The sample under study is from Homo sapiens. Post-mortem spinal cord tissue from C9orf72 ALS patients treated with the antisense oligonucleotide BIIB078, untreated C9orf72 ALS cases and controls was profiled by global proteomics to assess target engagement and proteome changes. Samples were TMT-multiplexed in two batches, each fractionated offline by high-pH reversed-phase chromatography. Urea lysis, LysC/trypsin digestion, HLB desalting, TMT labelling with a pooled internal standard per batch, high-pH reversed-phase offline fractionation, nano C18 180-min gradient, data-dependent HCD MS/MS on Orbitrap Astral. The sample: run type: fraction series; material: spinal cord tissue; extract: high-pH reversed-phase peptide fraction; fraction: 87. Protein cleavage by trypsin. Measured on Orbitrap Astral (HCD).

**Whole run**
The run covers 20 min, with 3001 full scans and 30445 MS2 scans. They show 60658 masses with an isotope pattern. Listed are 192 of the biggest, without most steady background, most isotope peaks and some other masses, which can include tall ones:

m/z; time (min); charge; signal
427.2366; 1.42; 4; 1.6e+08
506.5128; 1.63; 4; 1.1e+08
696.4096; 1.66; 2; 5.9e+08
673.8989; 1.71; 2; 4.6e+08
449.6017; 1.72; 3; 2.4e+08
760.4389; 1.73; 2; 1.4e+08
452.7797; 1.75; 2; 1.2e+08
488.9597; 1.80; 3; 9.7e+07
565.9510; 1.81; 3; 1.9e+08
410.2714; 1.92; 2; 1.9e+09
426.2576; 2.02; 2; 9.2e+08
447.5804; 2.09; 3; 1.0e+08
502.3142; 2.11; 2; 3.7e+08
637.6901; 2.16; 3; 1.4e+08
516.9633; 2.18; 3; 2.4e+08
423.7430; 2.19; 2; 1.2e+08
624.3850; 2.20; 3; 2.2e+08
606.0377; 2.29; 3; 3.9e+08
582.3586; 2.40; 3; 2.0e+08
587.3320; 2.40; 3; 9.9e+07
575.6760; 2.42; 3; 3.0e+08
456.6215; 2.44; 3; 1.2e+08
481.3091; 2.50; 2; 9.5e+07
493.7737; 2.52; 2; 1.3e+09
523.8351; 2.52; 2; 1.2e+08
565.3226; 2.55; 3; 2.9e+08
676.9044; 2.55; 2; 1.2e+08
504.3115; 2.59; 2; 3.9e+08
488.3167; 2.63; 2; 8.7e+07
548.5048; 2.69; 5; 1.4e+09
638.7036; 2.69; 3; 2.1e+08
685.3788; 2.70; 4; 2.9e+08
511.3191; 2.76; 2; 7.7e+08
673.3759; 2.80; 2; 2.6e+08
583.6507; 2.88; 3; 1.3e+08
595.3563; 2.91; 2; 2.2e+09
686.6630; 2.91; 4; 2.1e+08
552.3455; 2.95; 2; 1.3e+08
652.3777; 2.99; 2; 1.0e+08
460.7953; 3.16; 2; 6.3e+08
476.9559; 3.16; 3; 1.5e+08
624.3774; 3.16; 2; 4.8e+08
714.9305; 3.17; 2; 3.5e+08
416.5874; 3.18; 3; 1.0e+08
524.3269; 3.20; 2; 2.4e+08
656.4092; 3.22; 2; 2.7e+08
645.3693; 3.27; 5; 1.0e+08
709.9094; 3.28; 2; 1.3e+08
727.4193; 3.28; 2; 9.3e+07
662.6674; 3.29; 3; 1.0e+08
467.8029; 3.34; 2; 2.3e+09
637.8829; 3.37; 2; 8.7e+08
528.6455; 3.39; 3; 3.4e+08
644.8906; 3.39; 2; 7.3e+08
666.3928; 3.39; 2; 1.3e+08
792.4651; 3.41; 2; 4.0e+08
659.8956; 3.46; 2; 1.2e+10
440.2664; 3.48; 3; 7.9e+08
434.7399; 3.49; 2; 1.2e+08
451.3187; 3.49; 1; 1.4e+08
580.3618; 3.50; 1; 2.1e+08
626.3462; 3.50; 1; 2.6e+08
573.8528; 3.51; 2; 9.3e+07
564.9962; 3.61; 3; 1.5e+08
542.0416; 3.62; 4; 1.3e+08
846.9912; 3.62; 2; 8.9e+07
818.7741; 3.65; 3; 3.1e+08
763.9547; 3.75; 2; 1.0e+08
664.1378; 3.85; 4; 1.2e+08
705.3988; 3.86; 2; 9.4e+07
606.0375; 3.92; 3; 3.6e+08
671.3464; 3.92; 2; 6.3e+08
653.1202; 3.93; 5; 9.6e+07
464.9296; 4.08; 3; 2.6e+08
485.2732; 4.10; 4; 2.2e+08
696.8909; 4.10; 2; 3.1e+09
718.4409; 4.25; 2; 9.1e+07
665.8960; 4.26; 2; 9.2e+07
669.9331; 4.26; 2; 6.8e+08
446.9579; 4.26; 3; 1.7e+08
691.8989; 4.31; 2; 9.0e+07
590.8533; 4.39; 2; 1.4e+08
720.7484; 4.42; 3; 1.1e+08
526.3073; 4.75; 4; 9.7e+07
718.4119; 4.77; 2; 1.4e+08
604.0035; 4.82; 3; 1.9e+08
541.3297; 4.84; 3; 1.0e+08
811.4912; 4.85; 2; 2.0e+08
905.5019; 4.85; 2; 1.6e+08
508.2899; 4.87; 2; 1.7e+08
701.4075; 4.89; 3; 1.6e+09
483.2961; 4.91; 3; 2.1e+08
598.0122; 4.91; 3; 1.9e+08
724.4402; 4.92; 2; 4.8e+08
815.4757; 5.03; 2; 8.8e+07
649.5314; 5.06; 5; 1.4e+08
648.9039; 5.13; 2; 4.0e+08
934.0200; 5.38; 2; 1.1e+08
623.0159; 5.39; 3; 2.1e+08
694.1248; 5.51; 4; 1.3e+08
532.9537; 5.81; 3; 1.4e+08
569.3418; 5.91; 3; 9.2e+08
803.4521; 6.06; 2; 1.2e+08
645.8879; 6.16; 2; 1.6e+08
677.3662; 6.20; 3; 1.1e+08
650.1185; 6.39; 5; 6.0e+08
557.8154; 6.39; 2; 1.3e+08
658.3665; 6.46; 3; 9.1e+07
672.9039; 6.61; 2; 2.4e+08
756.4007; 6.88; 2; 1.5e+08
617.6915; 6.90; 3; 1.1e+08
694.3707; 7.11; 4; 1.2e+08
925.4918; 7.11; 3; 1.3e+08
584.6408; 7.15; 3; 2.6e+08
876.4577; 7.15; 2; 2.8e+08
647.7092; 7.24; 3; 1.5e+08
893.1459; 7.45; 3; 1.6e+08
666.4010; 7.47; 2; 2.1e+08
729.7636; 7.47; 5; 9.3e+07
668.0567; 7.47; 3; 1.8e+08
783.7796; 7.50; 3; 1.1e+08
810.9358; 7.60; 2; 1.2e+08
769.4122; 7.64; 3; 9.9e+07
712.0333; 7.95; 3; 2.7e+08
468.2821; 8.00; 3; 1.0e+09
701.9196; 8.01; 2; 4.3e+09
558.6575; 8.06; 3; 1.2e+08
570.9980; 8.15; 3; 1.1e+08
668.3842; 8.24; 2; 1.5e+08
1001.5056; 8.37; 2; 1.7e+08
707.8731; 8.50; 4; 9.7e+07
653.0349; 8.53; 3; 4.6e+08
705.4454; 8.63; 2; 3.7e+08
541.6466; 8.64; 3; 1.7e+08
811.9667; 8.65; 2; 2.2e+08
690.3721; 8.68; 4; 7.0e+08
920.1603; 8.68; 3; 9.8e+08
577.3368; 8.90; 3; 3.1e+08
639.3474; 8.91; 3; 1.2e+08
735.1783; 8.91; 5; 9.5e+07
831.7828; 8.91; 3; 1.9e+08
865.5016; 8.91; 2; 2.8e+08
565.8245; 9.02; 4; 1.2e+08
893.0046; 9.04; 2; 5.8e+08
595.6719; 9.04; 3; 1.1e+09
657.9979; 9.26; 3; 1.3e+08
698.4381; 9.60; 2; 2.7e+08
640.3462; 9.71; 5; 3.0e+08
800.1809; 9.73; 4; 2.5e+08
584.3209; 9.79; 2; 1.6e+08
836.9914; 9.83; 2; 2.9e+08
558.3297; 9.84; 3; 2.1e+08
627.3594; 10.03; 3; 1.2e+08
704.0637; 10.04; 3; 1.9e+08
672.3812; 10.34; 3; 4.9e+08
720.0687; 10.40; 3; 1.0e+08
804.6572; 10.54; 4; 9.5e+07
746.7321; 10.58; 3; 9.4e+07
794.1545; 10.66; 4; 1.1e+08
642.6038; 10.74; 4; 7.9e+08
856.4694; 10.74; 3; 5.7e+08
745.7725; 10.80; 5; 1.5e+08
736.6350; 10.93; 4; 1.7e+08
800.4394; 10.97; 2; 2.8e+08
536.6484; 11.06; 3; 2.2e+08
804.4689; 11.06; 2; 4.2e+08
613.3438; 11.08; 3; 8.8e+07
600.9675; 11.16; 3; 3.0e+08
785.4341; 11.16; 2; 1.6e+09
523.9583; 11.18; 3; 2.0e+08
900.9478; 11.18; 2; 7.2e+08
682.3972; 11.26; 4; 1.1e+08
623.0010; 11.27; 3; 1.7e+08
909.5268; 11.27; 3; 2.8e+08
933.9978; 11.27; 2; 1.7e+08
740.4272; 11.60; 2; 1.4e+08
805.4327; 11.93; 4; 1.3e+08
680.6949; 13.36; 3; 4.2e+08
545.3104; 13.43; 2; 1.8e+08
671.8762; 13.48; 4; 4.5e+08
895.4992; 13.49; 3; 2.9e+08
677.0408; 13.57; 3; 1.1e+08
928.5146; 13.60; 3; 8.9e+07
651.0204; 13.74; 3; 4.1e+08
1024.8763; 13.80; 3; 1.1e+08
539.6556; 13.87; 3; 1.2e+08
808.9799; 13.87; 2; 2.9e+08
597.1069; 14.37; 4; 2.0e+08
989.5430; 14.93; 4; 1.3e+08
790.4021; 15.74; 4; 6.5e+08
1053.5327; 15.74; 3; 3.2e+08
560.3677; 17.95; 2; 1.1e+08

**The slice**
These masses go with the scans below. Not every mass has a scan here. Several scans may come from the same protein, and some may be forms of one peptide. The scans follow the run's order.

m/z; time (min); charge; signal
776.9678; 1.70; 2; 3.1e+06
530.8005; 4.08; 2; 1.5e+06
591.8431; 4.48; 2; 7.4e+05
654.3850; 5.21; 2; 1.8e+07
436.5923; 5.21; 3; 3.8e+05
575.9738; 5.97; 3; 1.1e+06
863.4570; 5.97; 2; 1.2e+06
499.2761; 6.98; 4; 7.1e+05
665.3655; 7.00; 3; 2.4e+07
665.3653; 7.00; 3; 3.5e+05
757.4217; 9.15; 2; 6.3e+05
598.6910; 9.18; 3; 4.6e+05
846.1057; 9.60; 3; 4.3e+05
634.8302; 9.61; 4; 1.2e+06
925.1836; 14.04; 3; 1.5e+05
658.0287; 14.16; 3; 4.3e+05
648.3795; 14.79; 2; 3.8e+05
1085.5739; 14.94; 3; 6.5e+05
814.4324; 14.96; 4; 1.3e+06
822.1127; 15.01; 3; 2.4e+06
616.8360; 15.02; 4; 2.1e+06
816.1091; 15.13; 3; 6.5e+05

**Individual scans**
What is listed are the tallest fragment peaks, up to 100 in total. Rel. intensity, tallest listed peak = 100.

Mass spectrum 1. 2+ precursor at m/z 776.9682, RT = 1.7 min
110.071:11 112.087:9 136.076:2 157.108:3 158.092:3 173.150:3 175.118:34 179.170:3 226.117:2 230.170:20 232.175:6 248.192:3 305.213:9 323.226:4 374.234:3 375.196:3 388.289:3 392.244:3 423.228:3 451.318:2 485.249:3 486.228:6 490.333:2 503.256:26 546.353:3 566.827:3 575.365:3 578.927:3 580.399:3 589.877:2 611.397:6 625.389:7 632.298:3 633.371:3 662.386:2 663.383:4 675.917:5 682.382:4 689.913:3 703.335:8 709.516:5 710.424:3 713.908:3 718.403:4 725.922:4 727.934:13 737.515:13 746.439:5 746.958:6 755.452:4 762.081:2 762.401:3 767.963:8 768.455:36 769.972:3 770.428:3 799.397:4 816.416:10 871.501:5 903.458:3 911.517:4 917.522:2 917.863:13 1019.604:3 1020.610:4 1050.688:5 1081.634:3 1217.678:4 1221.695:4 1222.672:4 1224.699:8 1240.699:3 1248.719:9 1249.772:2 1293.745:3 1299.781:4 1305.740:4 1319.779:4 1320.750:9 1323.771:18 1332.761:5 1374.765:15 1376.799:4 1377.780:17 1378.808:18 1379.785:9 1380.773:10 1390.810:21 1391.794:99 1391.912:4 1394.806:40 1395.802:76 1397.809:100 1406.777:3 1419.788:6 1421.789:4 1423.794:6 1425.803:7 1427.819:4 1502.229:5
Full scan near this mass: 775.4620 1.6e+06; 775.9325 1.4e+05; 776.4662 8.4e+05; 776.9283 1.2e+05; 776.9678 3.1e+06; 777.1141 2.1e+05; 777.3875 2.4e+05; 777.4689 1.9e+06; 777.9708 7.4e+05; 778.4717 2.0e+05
Fragment ions: imm R-NH3 112.087, y1-H2O 157.108, y1-NH3 158.092, y1 175.118, intact tag 305.213, y3 375.196, y4-H2O 485.249, y4-NH3 486.228, y4 503.256, b5^2+ 589.877, b6^2+ 625.389, y5 632.298, b7^2+ 689.913, y6 703.335, a1 709.516, b1 737.515, prec-H2O^2+ 767.963, prec-NH3^2+ 768.455, y7-NH3 799.397, y7 816.416, b6 1249.772, b7 1378.808
Proposed sequence: [TMTpro]-K[TMTpro]LAEQAER
ID confidence: 99%

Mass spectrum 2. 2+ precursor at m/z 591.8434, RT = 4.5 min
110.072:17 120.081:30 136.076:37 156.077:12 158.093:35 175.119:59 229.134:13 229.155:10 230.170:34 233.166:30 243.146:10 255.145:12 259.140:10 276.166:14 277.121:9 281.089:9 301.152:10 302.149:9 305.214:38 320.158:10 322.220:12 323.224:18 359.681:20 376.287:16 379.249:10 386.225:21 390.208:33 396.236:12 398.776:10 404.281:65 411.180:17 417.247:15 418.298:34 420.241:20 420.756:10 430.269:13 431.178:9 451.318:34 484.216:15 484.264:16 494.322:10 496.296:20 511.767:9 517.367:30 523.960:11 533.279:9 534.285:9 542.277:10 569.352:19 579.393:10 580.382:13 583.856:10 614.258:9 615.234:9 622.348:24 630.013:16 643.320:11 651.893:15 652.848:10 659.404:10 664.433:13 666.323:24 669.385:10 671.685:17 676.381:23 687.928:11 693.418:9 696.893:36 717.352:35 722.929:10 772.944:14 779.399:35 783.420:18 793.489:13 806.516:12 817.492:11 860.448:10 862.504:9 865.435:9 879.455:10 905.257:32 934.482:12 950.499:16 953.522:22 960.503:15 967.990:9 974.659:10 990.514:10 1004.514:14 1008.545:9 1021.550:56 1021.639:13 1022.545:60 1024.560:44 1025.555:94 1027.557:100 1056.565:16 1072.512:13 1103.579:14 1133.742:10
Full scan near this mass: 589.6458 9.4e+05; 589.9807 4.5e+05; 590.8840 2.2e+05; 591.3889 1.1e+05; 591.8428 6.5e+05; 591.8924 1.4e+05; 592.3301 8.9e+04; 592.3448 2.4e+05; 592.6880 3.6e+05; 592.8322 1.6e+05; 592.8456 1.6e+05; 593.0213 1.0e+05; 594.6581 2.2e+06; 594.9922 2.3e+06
Fragment ions: imm F 120.081, y1-NH3 158.093, y1 175.119, y2-NH3 259.140, y2 276.166, intact tag 305.214, a1 376.287, y3 390.208, b1 404.281, b2 517.367, b3 664.433, y5 666.323, y6 779.399
Proposed sequence: [TMTpro]-VIFENTR
ID confidence: 98%

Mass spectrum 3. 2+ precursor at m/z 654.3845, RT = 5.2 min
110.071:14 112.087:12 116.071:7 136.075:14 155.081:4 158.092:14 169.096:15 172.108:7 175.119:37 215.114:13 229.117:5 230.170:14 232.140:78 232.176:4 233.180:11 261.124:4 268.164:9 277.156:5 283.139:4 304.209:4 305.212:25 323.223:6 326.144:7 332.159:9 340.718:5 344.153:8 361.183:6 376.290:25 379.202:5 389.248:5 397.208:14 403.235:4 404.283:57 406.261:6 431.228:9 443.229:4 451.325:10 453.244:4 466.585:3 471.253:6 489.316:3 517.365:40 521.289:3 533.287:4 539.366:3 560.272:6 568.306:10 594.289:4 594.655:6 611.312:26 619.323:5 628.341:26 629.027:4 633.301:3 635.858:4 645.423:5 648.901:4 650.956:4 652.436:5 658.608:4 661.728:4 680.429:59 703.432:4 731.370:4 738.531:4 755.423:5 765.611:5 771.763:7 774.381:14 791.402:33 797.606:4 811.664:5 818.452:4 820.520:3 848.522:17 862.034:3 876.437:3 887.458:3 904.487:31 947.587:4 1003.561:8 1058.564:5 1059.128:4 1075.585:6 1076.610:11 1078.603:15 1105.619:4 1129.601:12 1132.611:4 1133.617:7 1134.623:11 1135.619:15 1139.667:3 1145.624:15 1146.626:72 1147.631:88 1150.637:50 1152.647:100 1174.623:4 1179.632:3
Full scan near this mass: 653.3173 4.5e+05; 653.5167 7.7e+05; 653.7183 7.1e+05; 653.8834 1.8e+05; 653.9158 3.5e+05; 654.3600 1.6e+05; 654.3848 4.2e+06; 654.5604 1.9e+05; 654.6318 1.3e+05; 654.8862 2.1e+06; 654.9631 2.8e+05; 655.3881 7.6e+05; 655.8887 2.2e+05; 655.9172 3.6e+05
Fragment ions: imm R-NH3 112.087, imm Y 136.075, y1-NH3 158.092, y1 175.119, y2-NH3 215.114, y2 232.140, PAV internal 268.164, intact tag 305.212, YPA internal 332.159, y3-NH3 344.153, y3 361.183, a1 376.290, PAVE internal 397.208, b1 404.283, YPAV internal 431.228, y4-NH3 443.229, b2 517.365, y6-NH3 611.312, y6 628.341, a3 652.436, b3 680.429, y7-NH3 774.381, y7 791.402, a5 820.520, b5 848.522, y8-NH3 887.458, y8 904.487, b6 947.587
Proposed sequence: [TMTpro]-VIYPAVEGR
ID confidence: 99%

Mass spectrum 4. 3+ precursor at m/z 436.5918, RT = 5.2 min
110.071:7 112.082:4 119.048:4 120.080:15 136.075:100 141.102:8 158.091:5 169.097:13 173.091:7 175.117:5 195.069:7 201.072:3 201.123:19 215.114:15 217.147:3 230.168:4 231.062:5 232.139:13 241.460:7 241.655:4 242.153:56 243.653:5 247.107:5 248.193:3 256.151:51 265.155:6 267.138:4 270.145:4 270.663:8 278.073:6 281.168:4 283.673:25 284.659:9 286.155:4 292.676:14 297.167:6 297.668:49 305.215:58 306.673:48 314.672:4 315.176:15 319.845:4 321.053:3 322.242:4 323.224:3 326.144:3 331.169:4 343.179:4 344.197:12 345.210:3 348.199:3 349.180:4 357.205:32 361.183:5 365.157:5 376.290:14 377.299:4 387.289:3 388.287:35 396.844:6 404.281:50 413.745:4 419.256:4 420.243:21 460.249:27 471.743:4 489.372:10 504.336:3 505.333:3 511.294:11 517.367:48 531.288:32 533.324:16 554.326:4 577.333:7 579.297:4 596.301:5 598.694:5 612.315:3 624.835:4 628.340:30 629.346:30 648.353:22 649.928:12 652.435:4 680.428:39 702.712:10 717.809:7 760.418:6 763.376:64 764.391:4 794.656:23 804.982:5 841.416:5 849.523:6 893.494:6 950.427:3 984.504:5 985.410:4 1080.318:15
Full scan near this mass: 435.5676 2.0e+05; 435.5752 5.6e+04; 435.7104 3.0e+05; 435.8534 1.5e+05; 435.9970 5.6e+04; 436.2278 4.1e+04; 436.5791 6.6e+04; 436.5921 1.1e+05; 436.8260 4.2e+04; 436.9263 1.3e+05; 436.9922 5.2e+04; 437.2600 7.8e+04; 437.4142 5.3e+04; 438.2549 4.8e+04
The same neutral mass as scan 3, at another charge and at about the same time. The peaks in common include that scan's b1, b2, b3, y1, y2, y3 and y6.
Fragment ions: imm Y 136.075, y1-NH3 158.091, y1 175.117, y2-NH3 215.114, y2 232.139, intact tag 305.215, y6^2+ 314.672, y3 361.183, a1 376.290, b1 404.281, y4 460.249, a2 489.372, b2 517.367, y5 531.288, y6 628.340, a3 652.435, b3 680.428
Proposed sequence: [TMTpro]-VIYPAVEGR
ID confidence: 99%

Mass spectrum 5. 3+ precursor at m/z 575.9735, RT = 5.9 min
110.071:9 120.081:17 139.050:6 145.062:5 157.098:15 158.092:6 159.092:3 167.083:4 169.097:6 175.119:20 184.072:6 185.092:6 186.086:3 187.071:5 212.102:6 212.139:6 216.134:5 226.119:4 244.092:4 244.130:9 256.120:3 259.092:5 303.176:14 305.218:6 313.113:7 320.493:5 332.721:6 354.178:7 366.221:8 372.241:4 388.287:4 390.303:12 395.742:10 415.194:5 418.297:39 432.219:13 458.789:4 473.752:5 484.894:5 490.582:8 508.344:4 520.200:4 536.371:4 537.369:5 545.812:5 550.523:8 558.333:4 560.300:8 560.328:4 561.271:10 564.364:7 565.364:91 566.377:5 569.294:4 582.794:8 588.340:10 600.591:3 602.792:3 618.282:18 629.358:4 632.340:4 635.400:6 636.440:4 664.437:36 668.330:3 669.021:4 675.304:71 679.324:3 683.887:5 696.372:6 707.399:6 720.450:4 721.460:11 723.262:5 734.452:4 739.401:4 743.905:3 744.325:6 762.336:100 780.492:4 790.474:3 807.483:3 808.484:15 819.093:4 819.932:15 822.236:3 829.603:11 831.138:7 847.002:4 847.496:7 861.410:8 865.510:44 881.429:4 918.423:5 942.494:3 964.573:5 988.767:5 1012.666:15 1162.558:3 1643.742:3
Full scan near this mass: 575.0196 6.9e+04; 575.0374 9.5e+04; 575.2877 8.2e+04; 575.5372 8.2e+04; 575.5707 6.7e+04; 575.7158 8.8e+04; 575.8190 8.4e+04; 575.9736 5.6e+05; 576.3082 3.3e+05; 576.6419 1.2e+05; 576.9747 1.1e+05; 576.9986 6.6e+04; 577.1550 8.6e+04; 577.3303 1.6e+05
Fragment ions: imm F 120.081, GS internal 145.062, VG internal 157.098, y1-NH3 158.092, y1 175.119, GE internal 187.071, VGS-H2O internal 226.119, GGE internal 244.092, VGS internal 244.130, EE internal 259.092, y3 303.176, a1 390.303, y4-NH3 415.194, b1 418.297, y4 432.219, a2 537.369, y5 561.271, b2 565.364, y6 618.282, a3 636.440, b3 664.437, y7 675.304, b4 721.460, y8-H2O 744.325, y8 762.336, a5 780.492, b5-H2O 790.474, b5 808.484, b6-H2O 847.496, y9 861.410, b6 865.510, y10 918.423, b7 964.573
Proposed sequence: [TMTpro]-LFVGSGVSGGEEGAR
ID confidence: 99%

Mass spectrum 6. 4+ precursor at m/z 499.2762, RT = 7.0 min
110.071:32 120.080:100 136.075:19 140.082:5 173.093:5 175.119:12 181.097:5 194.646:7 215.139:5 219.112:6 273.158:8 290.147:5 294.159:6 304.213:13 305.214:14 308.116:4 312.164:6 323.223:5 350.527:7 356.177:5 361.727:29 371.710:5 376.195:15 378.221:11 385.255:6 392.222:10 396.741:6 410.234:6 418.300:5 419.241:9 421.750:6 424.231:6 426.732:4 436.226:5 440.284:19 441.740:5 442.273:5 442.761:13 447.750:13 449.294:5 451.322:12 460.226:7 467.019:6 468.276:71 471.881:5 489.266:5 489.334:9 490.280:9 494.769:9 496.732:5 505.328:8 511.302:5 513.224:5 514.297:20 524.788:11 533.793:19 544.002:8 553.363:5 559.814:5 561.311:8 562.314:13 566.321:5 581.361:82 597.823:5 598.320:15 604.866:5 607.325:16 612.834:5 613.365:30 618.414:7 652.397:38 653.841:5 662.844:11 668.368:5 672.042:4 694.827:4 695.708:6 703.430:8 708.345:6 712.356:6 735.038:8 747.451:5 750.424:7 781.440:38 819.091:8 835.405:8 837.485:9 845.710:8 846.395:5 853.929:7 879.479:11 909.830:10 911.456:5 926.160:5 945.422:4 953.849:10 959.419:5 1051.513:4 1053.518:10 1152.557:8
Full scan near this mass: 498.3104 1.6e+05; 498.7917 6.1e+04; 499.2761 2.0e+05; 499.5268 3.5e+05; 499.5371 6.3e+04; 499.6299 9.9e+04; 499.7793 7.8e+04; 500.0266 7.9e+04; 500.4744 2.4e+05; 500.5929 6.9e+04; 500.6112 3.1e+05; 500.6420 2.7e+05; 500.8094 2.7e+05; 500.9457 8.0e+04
Fragment ions: imm F 120.080, imm Y 136.075, AT internal 173.093, FA internal 219.112, y2^2+ 304.213, intact tag 305.214, y3^2+ 361.727, y4-H2O^2+ 410.234, y4^2+ 419.241, a1 440.284, y5^2+ 447.750, y1 451.322, b1 468.276, y6-H2O^2+ 489.266, prec-H2O^4+ 494.769, y7-H2O^2+ 524.788, y7^2+ 533.793, a2 553.363, b2 581.361, y8-H2O^2+ 598.320, y8^2+ 607.325, b3 652.397, y9-H2O^2+ 662.844, b4 781.440
Proposed sequence: [TMTpro]-YLAEFATGN[Deamidated]DRK[TMTpro]
ID confidence: 99%

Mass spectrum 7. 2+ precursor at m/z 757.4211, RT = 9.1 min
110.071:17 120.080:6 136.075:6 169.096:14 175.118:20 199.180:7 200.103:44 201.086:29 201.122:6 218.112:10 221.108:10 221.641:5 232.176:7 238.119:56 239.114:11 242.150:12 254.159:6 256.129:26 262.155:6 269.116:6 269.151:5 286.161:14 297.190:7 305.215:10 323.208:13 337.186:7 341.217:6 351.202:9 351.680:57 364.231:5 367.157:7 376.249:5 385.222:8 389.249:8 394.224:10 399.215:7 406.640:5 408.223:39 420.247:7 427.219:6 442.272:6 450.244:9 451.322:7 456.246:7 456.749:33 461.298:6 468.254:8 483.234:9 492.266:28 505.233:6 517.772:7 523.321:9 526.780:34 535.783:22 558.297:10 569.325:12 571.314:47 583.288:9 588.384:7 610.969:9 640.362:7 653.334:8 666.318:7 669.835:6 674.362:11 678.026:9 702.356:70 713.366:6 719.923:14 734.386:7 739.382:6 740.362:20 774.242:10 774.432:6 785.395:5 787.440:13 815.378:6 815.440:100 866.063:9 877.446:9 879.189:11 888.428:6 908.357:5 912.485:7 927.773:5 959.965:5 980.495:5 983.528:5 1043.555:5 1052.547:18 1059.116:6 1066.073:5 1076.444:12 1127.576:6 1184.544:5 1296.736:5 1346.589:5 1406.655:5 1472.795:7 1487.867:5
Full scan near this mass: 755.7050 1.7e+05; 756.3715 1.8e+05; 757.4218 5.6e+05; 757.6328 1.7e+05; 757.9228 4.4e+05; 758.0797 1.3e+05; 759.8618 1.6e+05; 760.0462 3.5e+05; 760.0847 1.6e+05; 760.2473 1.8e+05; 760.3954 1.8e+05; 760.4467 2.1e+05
Fragment ions: imm H 110.071, y2-H2O 200.103, y2-NH3 201.086, y2 218.112, PAS-H2O internal 238.119, PAS internal 256.129, intact tag 305.215, b1 442.272, b5^2+ 456.749, b6^2+ 492.266, b7-H2O^2+ 526.780, b7^2+ 535.783, b2 571.314, a3 674.362, b3 702.356, a4 787.440, b4 815.440, b5 912.485, b6 983.528, b7-H2O 1052.547, b9 1296.736
Proposed sequence: [TMTpro]-HEMLPASLIQA
ID confidence: 99%

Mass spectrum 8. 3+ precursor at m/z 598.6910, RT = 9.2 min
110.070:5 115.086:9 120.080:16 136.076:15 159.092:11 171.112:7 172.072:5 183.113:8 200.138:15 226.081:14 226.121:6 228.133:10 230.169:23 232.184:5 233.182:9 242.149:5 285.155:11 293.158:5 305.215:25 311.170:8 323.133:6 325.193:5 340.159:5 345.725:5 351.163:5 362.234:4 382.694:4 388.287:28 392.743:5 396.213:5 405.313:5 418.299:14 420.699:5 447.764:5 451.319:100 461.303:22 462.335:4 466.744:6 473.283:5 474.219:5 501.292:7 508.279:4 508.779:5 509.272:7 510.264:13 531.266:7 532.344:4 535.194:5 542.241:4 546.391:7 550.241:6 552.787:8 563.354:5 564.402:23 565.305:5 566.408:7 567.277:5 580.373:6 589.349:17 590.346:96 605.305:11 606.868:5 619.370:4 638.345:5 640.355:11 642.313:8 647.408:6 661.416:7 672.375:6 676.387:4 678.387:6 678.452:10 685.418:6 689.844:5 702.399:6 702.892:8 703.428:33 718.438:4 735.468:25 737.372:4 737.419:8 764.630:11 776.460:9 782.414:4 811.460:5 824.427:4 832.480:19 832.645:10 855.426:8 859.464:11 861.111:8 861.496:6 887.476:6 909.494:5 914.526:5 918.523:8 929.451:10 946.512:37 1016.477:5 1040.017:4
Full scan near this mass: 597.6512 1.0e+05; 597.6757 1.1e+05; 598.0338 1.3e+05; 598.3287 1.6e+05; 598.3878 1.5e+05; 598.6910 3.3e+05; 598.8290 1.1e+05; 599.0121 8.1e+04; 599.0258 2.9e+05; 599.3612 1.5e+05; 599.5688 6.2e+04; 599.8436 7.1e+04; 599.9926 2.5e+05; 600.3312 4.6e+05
Fragment ions: NLG internal 285.155, intact tag 305.215, b1 362.234, y1 451.319, b2 461.303, y6-NH3^2+ 473.283, y2-H2O 546.391, y2 564.402, b3 590.346, y3-NH3 661.416, y3 678.452, b4-H2O 685.418, b4 703.428, y4-NH3 718.438, y4 735.468, b5 832.480, a6 918.523, b6 946.512
Proposed sequence: [TMTpro]-GVEIENLGNLK[TMTpro]
ID confidence: 99%

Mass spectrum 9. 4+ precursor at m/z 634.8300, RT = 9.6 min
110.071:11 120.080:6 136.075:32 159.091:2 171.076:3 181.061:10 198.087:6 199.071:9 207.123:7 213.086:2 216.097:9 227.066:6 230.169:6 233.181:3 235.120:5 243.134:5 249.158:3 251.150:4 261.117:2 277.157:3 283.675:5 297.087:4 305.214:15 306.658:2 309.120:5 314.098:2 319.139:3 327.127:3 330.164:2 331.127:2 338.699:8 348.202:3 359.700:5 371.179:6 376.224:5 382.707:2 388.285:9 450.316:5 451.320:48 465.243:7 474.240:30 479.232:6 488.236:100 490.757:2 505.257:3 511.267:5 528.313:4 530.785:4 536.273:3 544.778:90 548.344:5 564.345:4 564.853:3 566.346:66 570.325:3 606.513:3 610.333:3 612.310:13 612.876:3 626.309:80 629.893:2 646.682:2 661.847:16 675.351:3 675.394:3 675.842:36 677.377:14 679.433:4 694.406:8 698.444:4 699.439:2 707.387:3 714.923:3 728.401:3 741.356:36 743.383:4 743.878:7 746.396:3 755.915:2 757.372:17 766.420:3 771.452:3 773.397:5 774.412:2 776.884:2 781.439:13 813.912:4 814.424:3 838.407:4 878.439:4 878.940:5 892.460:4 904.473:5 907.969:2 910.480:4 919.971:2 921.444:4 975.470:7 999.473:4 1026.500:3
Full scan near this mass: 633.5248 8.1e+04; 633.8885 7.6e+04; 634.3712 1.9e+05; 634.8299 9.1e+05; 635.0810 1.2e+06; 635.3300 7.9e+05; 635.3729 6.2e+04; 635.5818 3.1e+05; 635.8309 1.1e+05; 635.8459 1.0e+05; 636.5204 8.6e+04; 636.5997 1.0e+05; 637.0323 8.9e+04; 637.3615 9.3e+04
Fragment ions: imm H 110.071, imm F 120.080, imm Y 136.075, SQ-H2O internal 198.087, PH-CO internal 207.123, SQ internal 216.097, PH internal 235.120, IE internal 243.134, HL internal 251.150, y2^2+ 283.675, intact tag 305.214, IES internal 330.164, y3-H2O^2+ 338.699, PHL internal 348.202, LYV internal 376.224, y4-NH3^2+ 382.707, y1 451.320, b1 465.243, b5-H2O^2+ 479.232, b5^2+ 488.236, PHLY internal 511.267, b6^2+ 544.778, y2-H2O 548.344, y2 566.346, PHLYV internal 610.333, b2 612.310, b7^2+ 626.309, b8^2+ 675.842, y3-NH3 677.377, y3 694.406, b3 741.356, b9^2+ 757.372, PHLYVY internal 773.397, y4 781.439, b10^2+ 813.912, b4 838.407, b11^2+ 878.439, b11^2+ 13C 878.940, y5-H2O 892.460, y5 910.480, b5 975.470
Proposed sequence: [TMTpro]-C[Carbamidomethyl]FEPHLYVYIESQDK[TMTpro]
ID confidence: 99%

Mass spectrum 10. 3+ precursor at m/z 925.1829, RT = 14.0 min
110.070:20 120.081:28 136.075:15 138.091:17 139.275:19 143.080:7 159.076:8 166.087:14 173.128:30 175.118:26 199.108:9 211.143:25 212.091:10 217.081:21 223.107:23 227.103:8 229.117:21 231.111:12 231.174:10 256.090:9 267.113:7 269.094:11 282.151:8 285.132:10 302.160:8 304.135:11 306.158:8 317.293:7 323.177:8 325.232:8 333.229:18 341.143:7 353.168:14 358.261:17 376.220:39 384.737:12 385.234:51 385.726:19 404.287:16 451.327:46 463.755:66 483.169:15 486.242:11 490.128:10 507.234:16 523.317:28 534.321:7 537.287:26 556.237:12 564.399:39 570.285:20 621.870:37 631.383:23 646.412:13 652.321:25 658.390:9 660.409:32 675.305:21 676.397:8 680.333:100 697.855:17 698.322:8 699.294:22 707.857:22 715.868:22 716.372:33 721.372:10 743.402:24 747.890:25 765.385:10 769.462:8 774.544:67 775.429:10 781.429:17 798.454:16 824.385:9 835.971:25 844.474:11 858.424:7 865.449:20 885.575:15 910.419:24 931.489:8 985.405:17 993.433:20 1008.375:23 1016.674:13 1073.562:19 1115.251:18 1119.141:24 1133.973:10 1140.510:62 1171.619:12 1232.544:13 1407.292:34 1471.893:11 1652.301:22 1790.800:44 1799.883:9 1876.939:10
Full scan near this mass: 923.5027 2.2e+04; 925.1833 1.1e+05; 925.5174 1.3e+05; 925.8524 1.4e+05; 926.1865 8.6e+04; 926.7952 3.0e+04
Fragment ions: imm H 110.070, imm F 120.081, y1 451.327, b6^2+ 463.755, b7^2+ 537.287, y2 564.399, b4 660.409, b10^2+ 680.333, y17^3+ 743.402, y4 774.544, y5-H2O 885.575, y6 1016.674, b7 1073.562, y11 1471.893
Proposed sequence: [TMTpro]-ALGNHEFDNGVEGLIEPLLK[TMTpro]
ID confidence: 90%

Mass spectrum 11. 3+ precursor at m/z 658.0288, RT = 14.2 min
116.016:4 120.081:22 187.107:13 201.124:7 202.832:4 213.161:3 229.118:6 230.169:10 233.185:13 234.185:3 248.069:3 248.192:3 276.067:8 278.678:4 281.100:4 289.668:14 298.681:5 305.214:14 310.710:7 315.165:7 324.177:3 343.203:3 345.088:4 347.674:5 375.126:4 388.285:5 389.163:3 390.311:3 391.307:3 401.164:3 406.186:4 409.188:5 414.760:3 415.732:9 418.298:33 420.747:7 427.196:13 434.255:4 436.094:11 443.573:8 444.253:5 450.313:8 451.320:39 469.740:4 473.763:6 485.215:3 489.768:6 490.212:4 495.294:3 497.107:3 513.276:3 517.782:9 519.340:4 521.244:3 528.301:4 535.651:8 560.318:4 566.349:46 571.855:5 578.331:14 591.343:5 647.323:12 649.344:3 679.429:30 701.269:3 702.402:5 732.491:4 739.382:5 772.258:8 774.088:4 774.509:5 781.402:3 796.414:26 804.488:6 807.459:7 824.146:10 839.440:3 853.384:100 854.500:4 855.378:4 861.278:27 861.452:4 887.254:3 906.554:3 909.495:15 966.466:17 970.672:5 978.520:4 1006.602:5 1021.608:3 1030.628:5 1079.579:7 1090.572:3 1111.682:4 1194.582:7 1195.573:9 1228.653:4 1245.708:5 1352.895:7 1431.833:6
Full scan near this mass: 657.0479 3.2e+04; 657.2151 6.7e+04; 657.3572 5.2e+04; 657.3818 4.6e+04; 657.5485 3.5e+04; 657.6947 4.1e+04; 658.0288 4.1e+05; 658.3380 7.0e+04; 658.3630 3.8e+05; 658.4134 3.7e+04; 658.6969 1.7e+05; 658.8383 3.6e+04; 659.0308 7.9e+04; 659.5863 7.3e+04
Fragment ions: intact tag 305.214, b1 418.298, C[Carbamidomethyl]C[Carbamidomethyl]D internal 436.094, y1 451.320, y6-NH3^2+ 495.294, b2-H2O 560.318, y2 566.349, b2 578.331, y3 679.429, b4 853.384, b5 966.466, y6 1006.602, b7 1194.582
Proposed sequence: [TMTpro]-IC[Carbamidomethyl]C[Carbamidomethyl]DILDVLDK[TMTpro]
ID confidence: 99%

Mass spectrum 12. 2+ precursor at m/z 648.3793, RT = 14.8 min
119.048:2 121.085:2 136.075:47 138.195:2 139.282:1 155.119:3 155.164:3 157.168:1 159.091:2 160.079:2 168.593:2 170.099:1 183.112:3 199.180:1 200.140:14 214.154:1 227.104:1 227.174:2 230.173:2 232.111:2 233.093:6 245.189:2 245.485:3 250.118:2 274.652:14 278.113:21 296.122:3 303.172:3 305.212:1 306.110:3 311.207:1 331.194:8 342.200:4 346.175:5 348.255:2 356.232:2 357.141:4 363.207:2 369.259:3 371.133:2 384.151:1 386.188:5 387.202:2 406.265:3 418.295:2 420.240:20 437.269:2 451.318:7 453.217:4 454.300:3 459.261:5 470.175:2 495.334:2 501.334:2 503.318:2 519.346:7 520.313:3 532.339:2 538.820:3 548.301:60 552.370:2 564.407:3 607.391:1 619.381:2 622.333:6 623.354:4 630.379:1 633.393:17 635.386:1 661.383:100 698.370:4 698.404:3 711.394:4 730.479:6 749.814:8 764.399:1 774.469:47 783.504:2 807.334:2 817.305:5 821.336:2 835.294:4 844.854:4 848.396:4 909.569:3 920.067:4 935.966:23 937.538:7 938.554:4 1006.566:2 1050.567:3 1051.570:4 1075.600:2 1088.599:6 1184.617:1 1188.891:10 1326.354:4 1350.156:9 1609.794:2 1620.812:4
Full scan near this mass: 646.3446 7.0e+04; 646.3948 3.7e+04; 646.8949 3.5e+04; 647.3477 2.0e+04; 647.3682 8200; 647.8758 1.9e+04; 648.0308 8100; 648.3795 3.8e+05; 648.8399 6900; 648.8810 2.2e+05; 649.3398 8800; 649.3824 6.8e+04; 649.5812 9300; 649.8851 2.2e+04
Fragment ions: imm Y 136.075, y2-H2O 227.174, y2 245.189, YN-CO internal 250.118, YN internal 278.113, y3-NH3 342.200, b1 420.240, a2 520.313, b2 548.301, a3 633.393, y5 635.386, b3 661.383, b4 774.469, b5 937.538, b6 1051.570
Proposed sequence: [TMTpro]-DQLIYNLL
ID confidence: 95%

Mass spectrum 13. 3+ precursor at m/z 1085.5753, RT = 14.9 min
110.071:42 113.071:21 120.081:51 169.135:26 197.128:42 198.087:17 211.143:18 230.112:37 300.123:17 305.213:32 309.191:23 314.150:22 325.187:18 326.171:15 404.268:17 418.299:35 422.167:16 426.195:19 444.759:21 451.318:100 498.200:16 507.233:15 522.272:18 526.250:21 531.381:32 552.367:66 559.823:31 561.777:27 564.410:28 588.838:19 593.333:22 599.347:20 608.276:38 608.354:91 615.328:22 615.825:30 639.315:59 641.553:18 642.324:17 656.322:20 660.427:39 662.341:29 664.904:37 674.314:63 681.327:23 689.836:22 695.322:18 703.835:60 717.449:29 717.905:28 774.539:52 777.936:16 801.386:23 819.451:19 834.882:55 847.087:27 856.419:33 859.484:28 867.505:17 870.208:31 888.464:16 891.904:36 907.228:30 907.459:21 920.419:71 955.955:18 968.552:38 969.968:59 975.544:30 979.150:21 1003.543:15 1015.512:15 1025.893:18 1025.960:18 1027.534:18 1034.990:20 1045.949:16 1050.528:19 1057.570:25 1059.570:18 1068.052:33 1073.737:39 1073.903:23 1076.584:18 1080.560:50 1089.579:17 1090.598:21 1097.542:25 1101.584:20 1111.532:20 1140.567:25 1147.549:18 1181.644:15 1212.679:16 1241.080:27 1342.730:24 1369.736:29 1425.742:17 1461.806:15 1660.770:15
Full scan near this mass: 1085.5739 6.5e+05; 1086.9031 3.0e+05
Fragment ions: imm H 110.071, imm F 120.081, intact tag 305.213, y1 451.318, y2 564.410, b9^2+ 639.315, b10-NH3^2+ 695.322, b10^2+ 703.835, y4 774.539, b12^2+ 834.882, b5 856.419, b13^2+ 891.904, b14^2+ 920.419, b16-NH3^2+ 1025.960, y16^2+ 1057.570, b8 1140.567
Proposed sequence: [TMTpro]-YDAMALGNHEFDNGVEGLIEPLLK[TMTpro] at M+1
ID confidence: 85%

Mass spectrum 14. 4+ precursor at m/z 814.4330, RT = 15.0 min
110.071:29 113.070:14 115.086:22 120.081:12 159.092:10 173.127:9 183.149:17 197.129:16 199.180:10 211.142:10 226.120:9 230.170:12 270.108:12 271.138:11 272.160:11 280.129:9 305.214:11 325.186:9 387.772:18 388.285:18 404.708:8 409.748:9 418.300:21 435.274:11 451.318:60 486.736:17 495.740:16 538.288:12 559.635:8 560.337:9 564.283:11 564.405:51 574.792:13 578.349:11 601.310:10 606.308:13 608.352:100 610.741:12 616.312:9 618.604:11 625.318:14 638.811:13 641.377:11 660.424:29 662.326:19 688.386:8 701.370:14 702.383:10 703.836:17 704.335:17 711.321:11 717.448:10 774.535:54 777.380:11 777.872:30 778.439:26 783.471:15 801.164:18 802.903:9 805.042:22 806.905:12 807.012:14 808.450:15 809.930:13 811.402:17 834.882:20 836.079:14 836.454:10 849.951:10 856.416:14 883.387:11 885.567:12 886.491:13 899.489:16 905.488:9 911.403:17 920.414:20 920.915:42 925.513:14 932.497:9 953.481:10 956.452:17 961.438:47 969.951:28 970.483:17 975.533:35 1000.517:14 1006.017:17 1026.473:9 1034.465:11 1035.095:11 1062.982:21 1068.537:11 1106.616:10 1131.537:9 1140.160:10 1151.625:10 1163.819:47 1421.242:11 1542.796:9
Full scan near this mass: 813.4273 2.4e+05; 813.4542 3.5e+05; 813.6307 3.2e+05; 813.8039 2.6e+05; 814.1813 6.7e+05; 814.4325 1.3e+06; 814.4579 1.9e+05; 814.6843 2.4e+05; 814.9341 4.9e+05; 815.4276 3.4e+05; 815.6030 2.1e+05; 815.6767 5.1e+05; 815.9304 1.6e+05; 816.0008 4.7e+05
Fragment ions: imm H 110.071, imm F 120.081, NGV internal 271.138, intact tag 305.214, y4^2+ 387.772, y1 451.318, y2 564.405, b10^2+ 703.836, b10^2+ 13C 704.335, y4 774.535, prec-NH3^4+ 809.930, b12^2+ 834.882, b5 856.416, b13-NH3^2+ 883.387, y5-H2O 885.567, b14-H2O^2+ 911.403, b14^2+ 920.414, b14^2+ 13C 920.915, b15-NH3^2+ 961.438, b15^2+ 969.951, b16^2+ 1034.465, b17^2+ 1062.982
Proposed sequence: [TMTpro]-YDAMALGNHEFDNGVEGLIEPLLK[TMTpro] at M+1
ID confidence: 90%

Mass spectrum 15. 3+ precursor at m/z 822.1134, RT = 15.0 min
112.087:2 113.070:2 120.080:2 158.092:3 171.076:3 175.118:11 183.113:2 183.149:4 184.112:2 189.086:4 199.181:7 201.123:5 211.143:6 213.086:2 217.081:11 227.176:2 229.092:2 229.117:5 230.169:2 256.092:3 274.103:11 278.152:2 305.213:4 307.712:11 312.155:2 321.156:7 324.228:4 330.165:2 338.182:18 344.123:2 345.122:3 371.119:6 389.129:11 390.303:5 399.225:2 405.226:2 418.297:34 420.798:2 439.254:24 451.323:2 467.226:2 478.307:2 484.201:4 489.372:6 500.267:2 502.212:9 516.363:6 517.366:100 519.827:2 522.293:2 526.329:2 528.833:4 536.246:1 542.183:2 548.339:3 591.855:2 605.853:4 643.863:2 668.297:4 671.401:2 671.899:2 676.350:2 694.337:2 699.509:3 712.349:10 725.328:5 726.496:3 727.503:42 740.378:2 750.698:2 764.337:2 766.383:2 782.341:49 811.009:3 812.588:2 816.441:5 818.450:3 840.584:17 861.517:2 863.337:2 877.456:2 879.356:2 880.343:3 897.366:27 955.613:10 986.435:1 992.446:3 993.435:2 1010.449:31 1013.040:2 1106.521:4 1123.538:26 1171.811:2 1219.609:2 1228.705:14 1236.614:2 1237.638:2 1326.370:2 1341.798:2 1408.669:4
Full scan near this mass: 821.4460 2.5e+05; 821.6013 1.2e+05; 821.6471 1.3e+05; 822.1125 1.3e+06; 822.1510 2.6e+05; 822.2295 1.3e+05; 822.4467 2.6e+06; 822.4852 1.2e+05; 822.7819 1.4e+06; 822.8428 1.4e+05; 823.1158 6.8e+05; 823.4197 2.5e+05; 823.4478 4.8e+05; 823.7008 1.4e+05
Fragment ions: imm R-NH3 112.087, y1-NH3 158.092, y1 175.118, PL-CO internal 183.149, DT-CO internal 189.086, LL-CO internal 199.181, LD-CO internal 201.123, PL internal 211.143, DT internal 217.081, LL internal 227.176, GGN internal 229.092, LD internal 229.117, DTG-H2O internal 256.092, DTG internal 274.103, intact tag 305.213, LDT-H2O internal 312.155, y2-NH3 321.156, PLL internal 324.228, LDT internal 330.165, y2 338.182, DTGD internal 389.129, a1 390.303, GDII internal 399.225, b1 418.297, PLLD internal 439.254, y3 467.226, a2 489.372, b2 517.366, y4-H2O 536.246, y5 668.297, a4 699.509, y6 725.328, b4 727.503, y7-H2O 764.337, y7 782.341, a5 812.588, prec-NH3^3+ 816.441, b5 840.584, y8-H2O 879.356, y8-NH3 880.343, y8 897.366, b6 955.613, y9-H2O 992.446, y9-NH3 993.435, y9 1010.449, y10-NH3 1106.521, y10 1123.538, b9 1228.705, y11 1236.614, b10 1341.798, y13 1408.669
Proposed sequence: [TMTpro]-LVPLLDTGDIIIDGGNSEYR
ID confidence: 99%

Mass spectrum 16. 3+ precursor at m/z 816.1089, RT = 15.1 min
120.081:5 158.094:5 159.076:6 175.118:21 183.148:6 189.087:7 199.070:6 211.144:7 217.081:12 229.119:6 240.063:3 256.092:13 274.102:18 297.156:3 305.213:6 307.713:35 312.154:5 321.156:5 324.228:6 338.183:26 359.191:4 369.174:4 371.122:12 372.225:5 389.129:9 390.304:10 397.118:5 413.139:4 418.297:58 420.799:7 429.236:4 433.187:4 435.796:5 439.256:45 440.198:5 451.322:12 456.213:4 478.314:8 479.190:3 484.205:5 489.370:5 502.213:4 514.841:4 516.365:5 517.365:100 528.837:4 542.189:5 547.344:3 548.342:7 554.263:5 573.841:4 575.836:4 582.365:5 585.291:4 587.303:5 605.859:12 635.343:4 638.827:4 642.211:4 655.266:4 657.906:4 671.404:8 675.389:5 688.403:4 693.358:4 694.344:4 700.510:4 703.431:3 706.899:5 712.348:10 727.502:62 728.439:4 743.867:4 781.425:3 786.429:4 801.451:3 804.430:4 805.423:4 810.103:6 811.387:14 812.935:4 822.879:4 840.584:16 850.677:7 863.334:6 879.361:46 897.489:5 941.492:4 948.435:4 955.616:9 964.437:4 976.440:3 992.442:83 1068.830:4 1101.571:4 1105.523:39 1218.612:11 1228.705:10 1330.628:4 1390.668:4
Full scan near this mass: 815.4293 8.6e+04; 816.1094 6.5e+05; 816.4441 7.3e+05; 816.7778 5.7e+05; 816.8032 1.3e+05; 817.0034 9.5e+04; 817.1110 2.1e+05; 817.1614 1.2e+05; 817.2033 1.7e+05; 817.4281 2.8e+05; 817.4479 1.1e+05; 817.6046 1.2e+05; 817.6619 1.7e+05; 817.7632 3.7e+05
Relative to scan 15, the neutral mass is about 18.01 Da lighter. Shared peaks include scan 15's b1, b2, b4, b5, b6, b9, y1 and y2. Shifted by that mass: scan 15's y8 to 879.361, y9 to 992.442, y10 to 1105.523, y11 to 1218.612, y13 to 1390.668.
Fragment ions: y1-NH3 158.094, TG internal 159.076, y1 175.118, PL-CO internal 183.148, DT-CO internal 189.087, DT-H2O internal 199.070, PL internal 211.144, DT internal 217.081, LD internal 229.119, DTG-H2O internal 256.092, DTG internal 274.102, intact tag 305.213, y2-NH3 321.156, PLL internal 324.228, y2 338.183, DTGD internal 389.129, a1 390.304, b1 418.297, PLLD internal 439.256, a2 489.370, b2 517.365, y4 554.263, b4 727.502, prec-H2O^3+ 810.103, b5 840.584, y8 879.361, b6 955.616, y9 992.442, y10 1105.523, y11 1218.612, b9 1228.705, y13 1390.668
Proposed sequence: [TMTpro]-LVPLLDTGDIIID[Dehydrated]GGNSEYR
ID confidence: 70%
Next best: [TMTpro]-LVPLLDTGDIIIDGGNS[Dehydrated]EYR (10%); [TMTpro]-LVPLLDTGDIIIDGGNSE[Dehydrated]YR (5%)

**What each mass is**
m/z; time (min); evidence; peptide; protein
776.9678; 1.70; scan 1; [TMTpro]-K[TMTpro]LAEQAER; YWHAE (or a close relative)
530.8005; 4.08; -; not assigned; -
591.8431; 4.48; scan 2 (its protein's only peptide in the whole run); [TMTpro]-VIFENTR; ARHGAP39 (rests on one peptide)
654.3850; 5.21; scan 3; [TMTpro]-VIYPAVEGR; NT5E
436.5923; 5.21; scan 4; [TMTpro]-VIYPAVEGR; NT5E
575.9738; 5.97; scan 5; [TMTpro]-LFVGSGVSGGEEGAR; PGD
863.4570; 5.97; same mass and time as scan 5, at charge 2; [TMTpro]-LFVGSGVSGGEEGAR; PGD
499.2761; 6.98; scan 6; [TMTpro]-YLAEFATGN[Deamidated]DRK[TMTpro]; YWHAE
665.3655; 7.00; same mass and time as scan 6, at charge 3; [TMTpro]-YLAEFATGN[Deamidated]DRK[TMTpro]; YWHAE
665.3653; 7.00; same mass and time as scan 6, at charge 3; [TMTpro]-YLAEFATGN[Deamidated]DRK[TMTpro]; YWHAE
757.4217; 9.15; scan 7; [TMTpro]-HEMLPASLIQA; PGD
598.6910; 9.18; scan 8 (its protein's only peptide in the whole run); [TMTpro]-GVEIENLGNLK[TMTpro]; NCOA4 (rests on one peptide)
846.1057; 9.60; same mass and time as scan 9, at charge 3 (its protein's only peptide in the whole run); [TMTpro]-C[Carbamidomethyl]FEPHLYVYIESQDK[TMTpro]; VPS53 (rests on one peptide)
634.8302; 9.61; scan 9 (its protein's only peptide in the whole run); [TMTpro]-C[Carbamidomethyl]FEPHLYVYIESQDK[TMTpro]; VPS53 (rests on one peptide)
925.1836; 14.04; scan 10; [TMTpro]-ALGNHEFDNGVEGLIEPLLK[TMTpro]; NT5E
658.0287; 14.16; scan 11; [TMTpro]-IC[Carbamidomethyl]C[Carbamidomethyl]DILDVLDK[TMTpro]; YWHAE
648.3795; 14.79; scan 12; [TMTpro]-DQLIYNLL; LDHA
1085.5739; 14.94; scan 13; [TMTpro]-YDAMALGNHEFDNGVEGLIEPLLK[TMTpro] at M+1; NT5E
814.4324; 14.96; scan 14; [TMTpro]-YDAMALGNHEFDNGVEGLIEPLLK[TMTpro] at M+1; NT5E
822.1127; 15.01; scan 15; [TMTpro]-LVPLLDTGDIIIDGGNSEYR; PGD
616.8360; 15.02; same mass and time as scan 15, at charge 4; [TMTpro]-LVPLLDTGDIIIDGGNSEYR; PGD
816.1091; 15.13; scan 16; [TMTpro]-LVPLLDTGDIIID[Dehydrated]GGNSEYR (site uncertain); PGD

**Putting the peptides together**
- Scans 1, 6 and 11: 3 peptides of 14-3-3 protein epsilon (YWHAE, P62258). These scans cover residues 12-19, 96-106 and 131-142 of its 255 residues. 1 of the peptides could also come from a close relative.
- Scans 3, 4, 10, 13 and 14: 3 peptides of 5'-nucleotidase (NT5E, P21589). These scans cover residues 110-133 and 537-545 of its 574 residues.
- Scans 5, 7, 15 and 16: 3 peptides of 6-phosphogluconate dehydrogenase, decarboxylating (PGD, P52209). These scans cover residues 88-107, 122-136 and 435-445 of its 483 residues.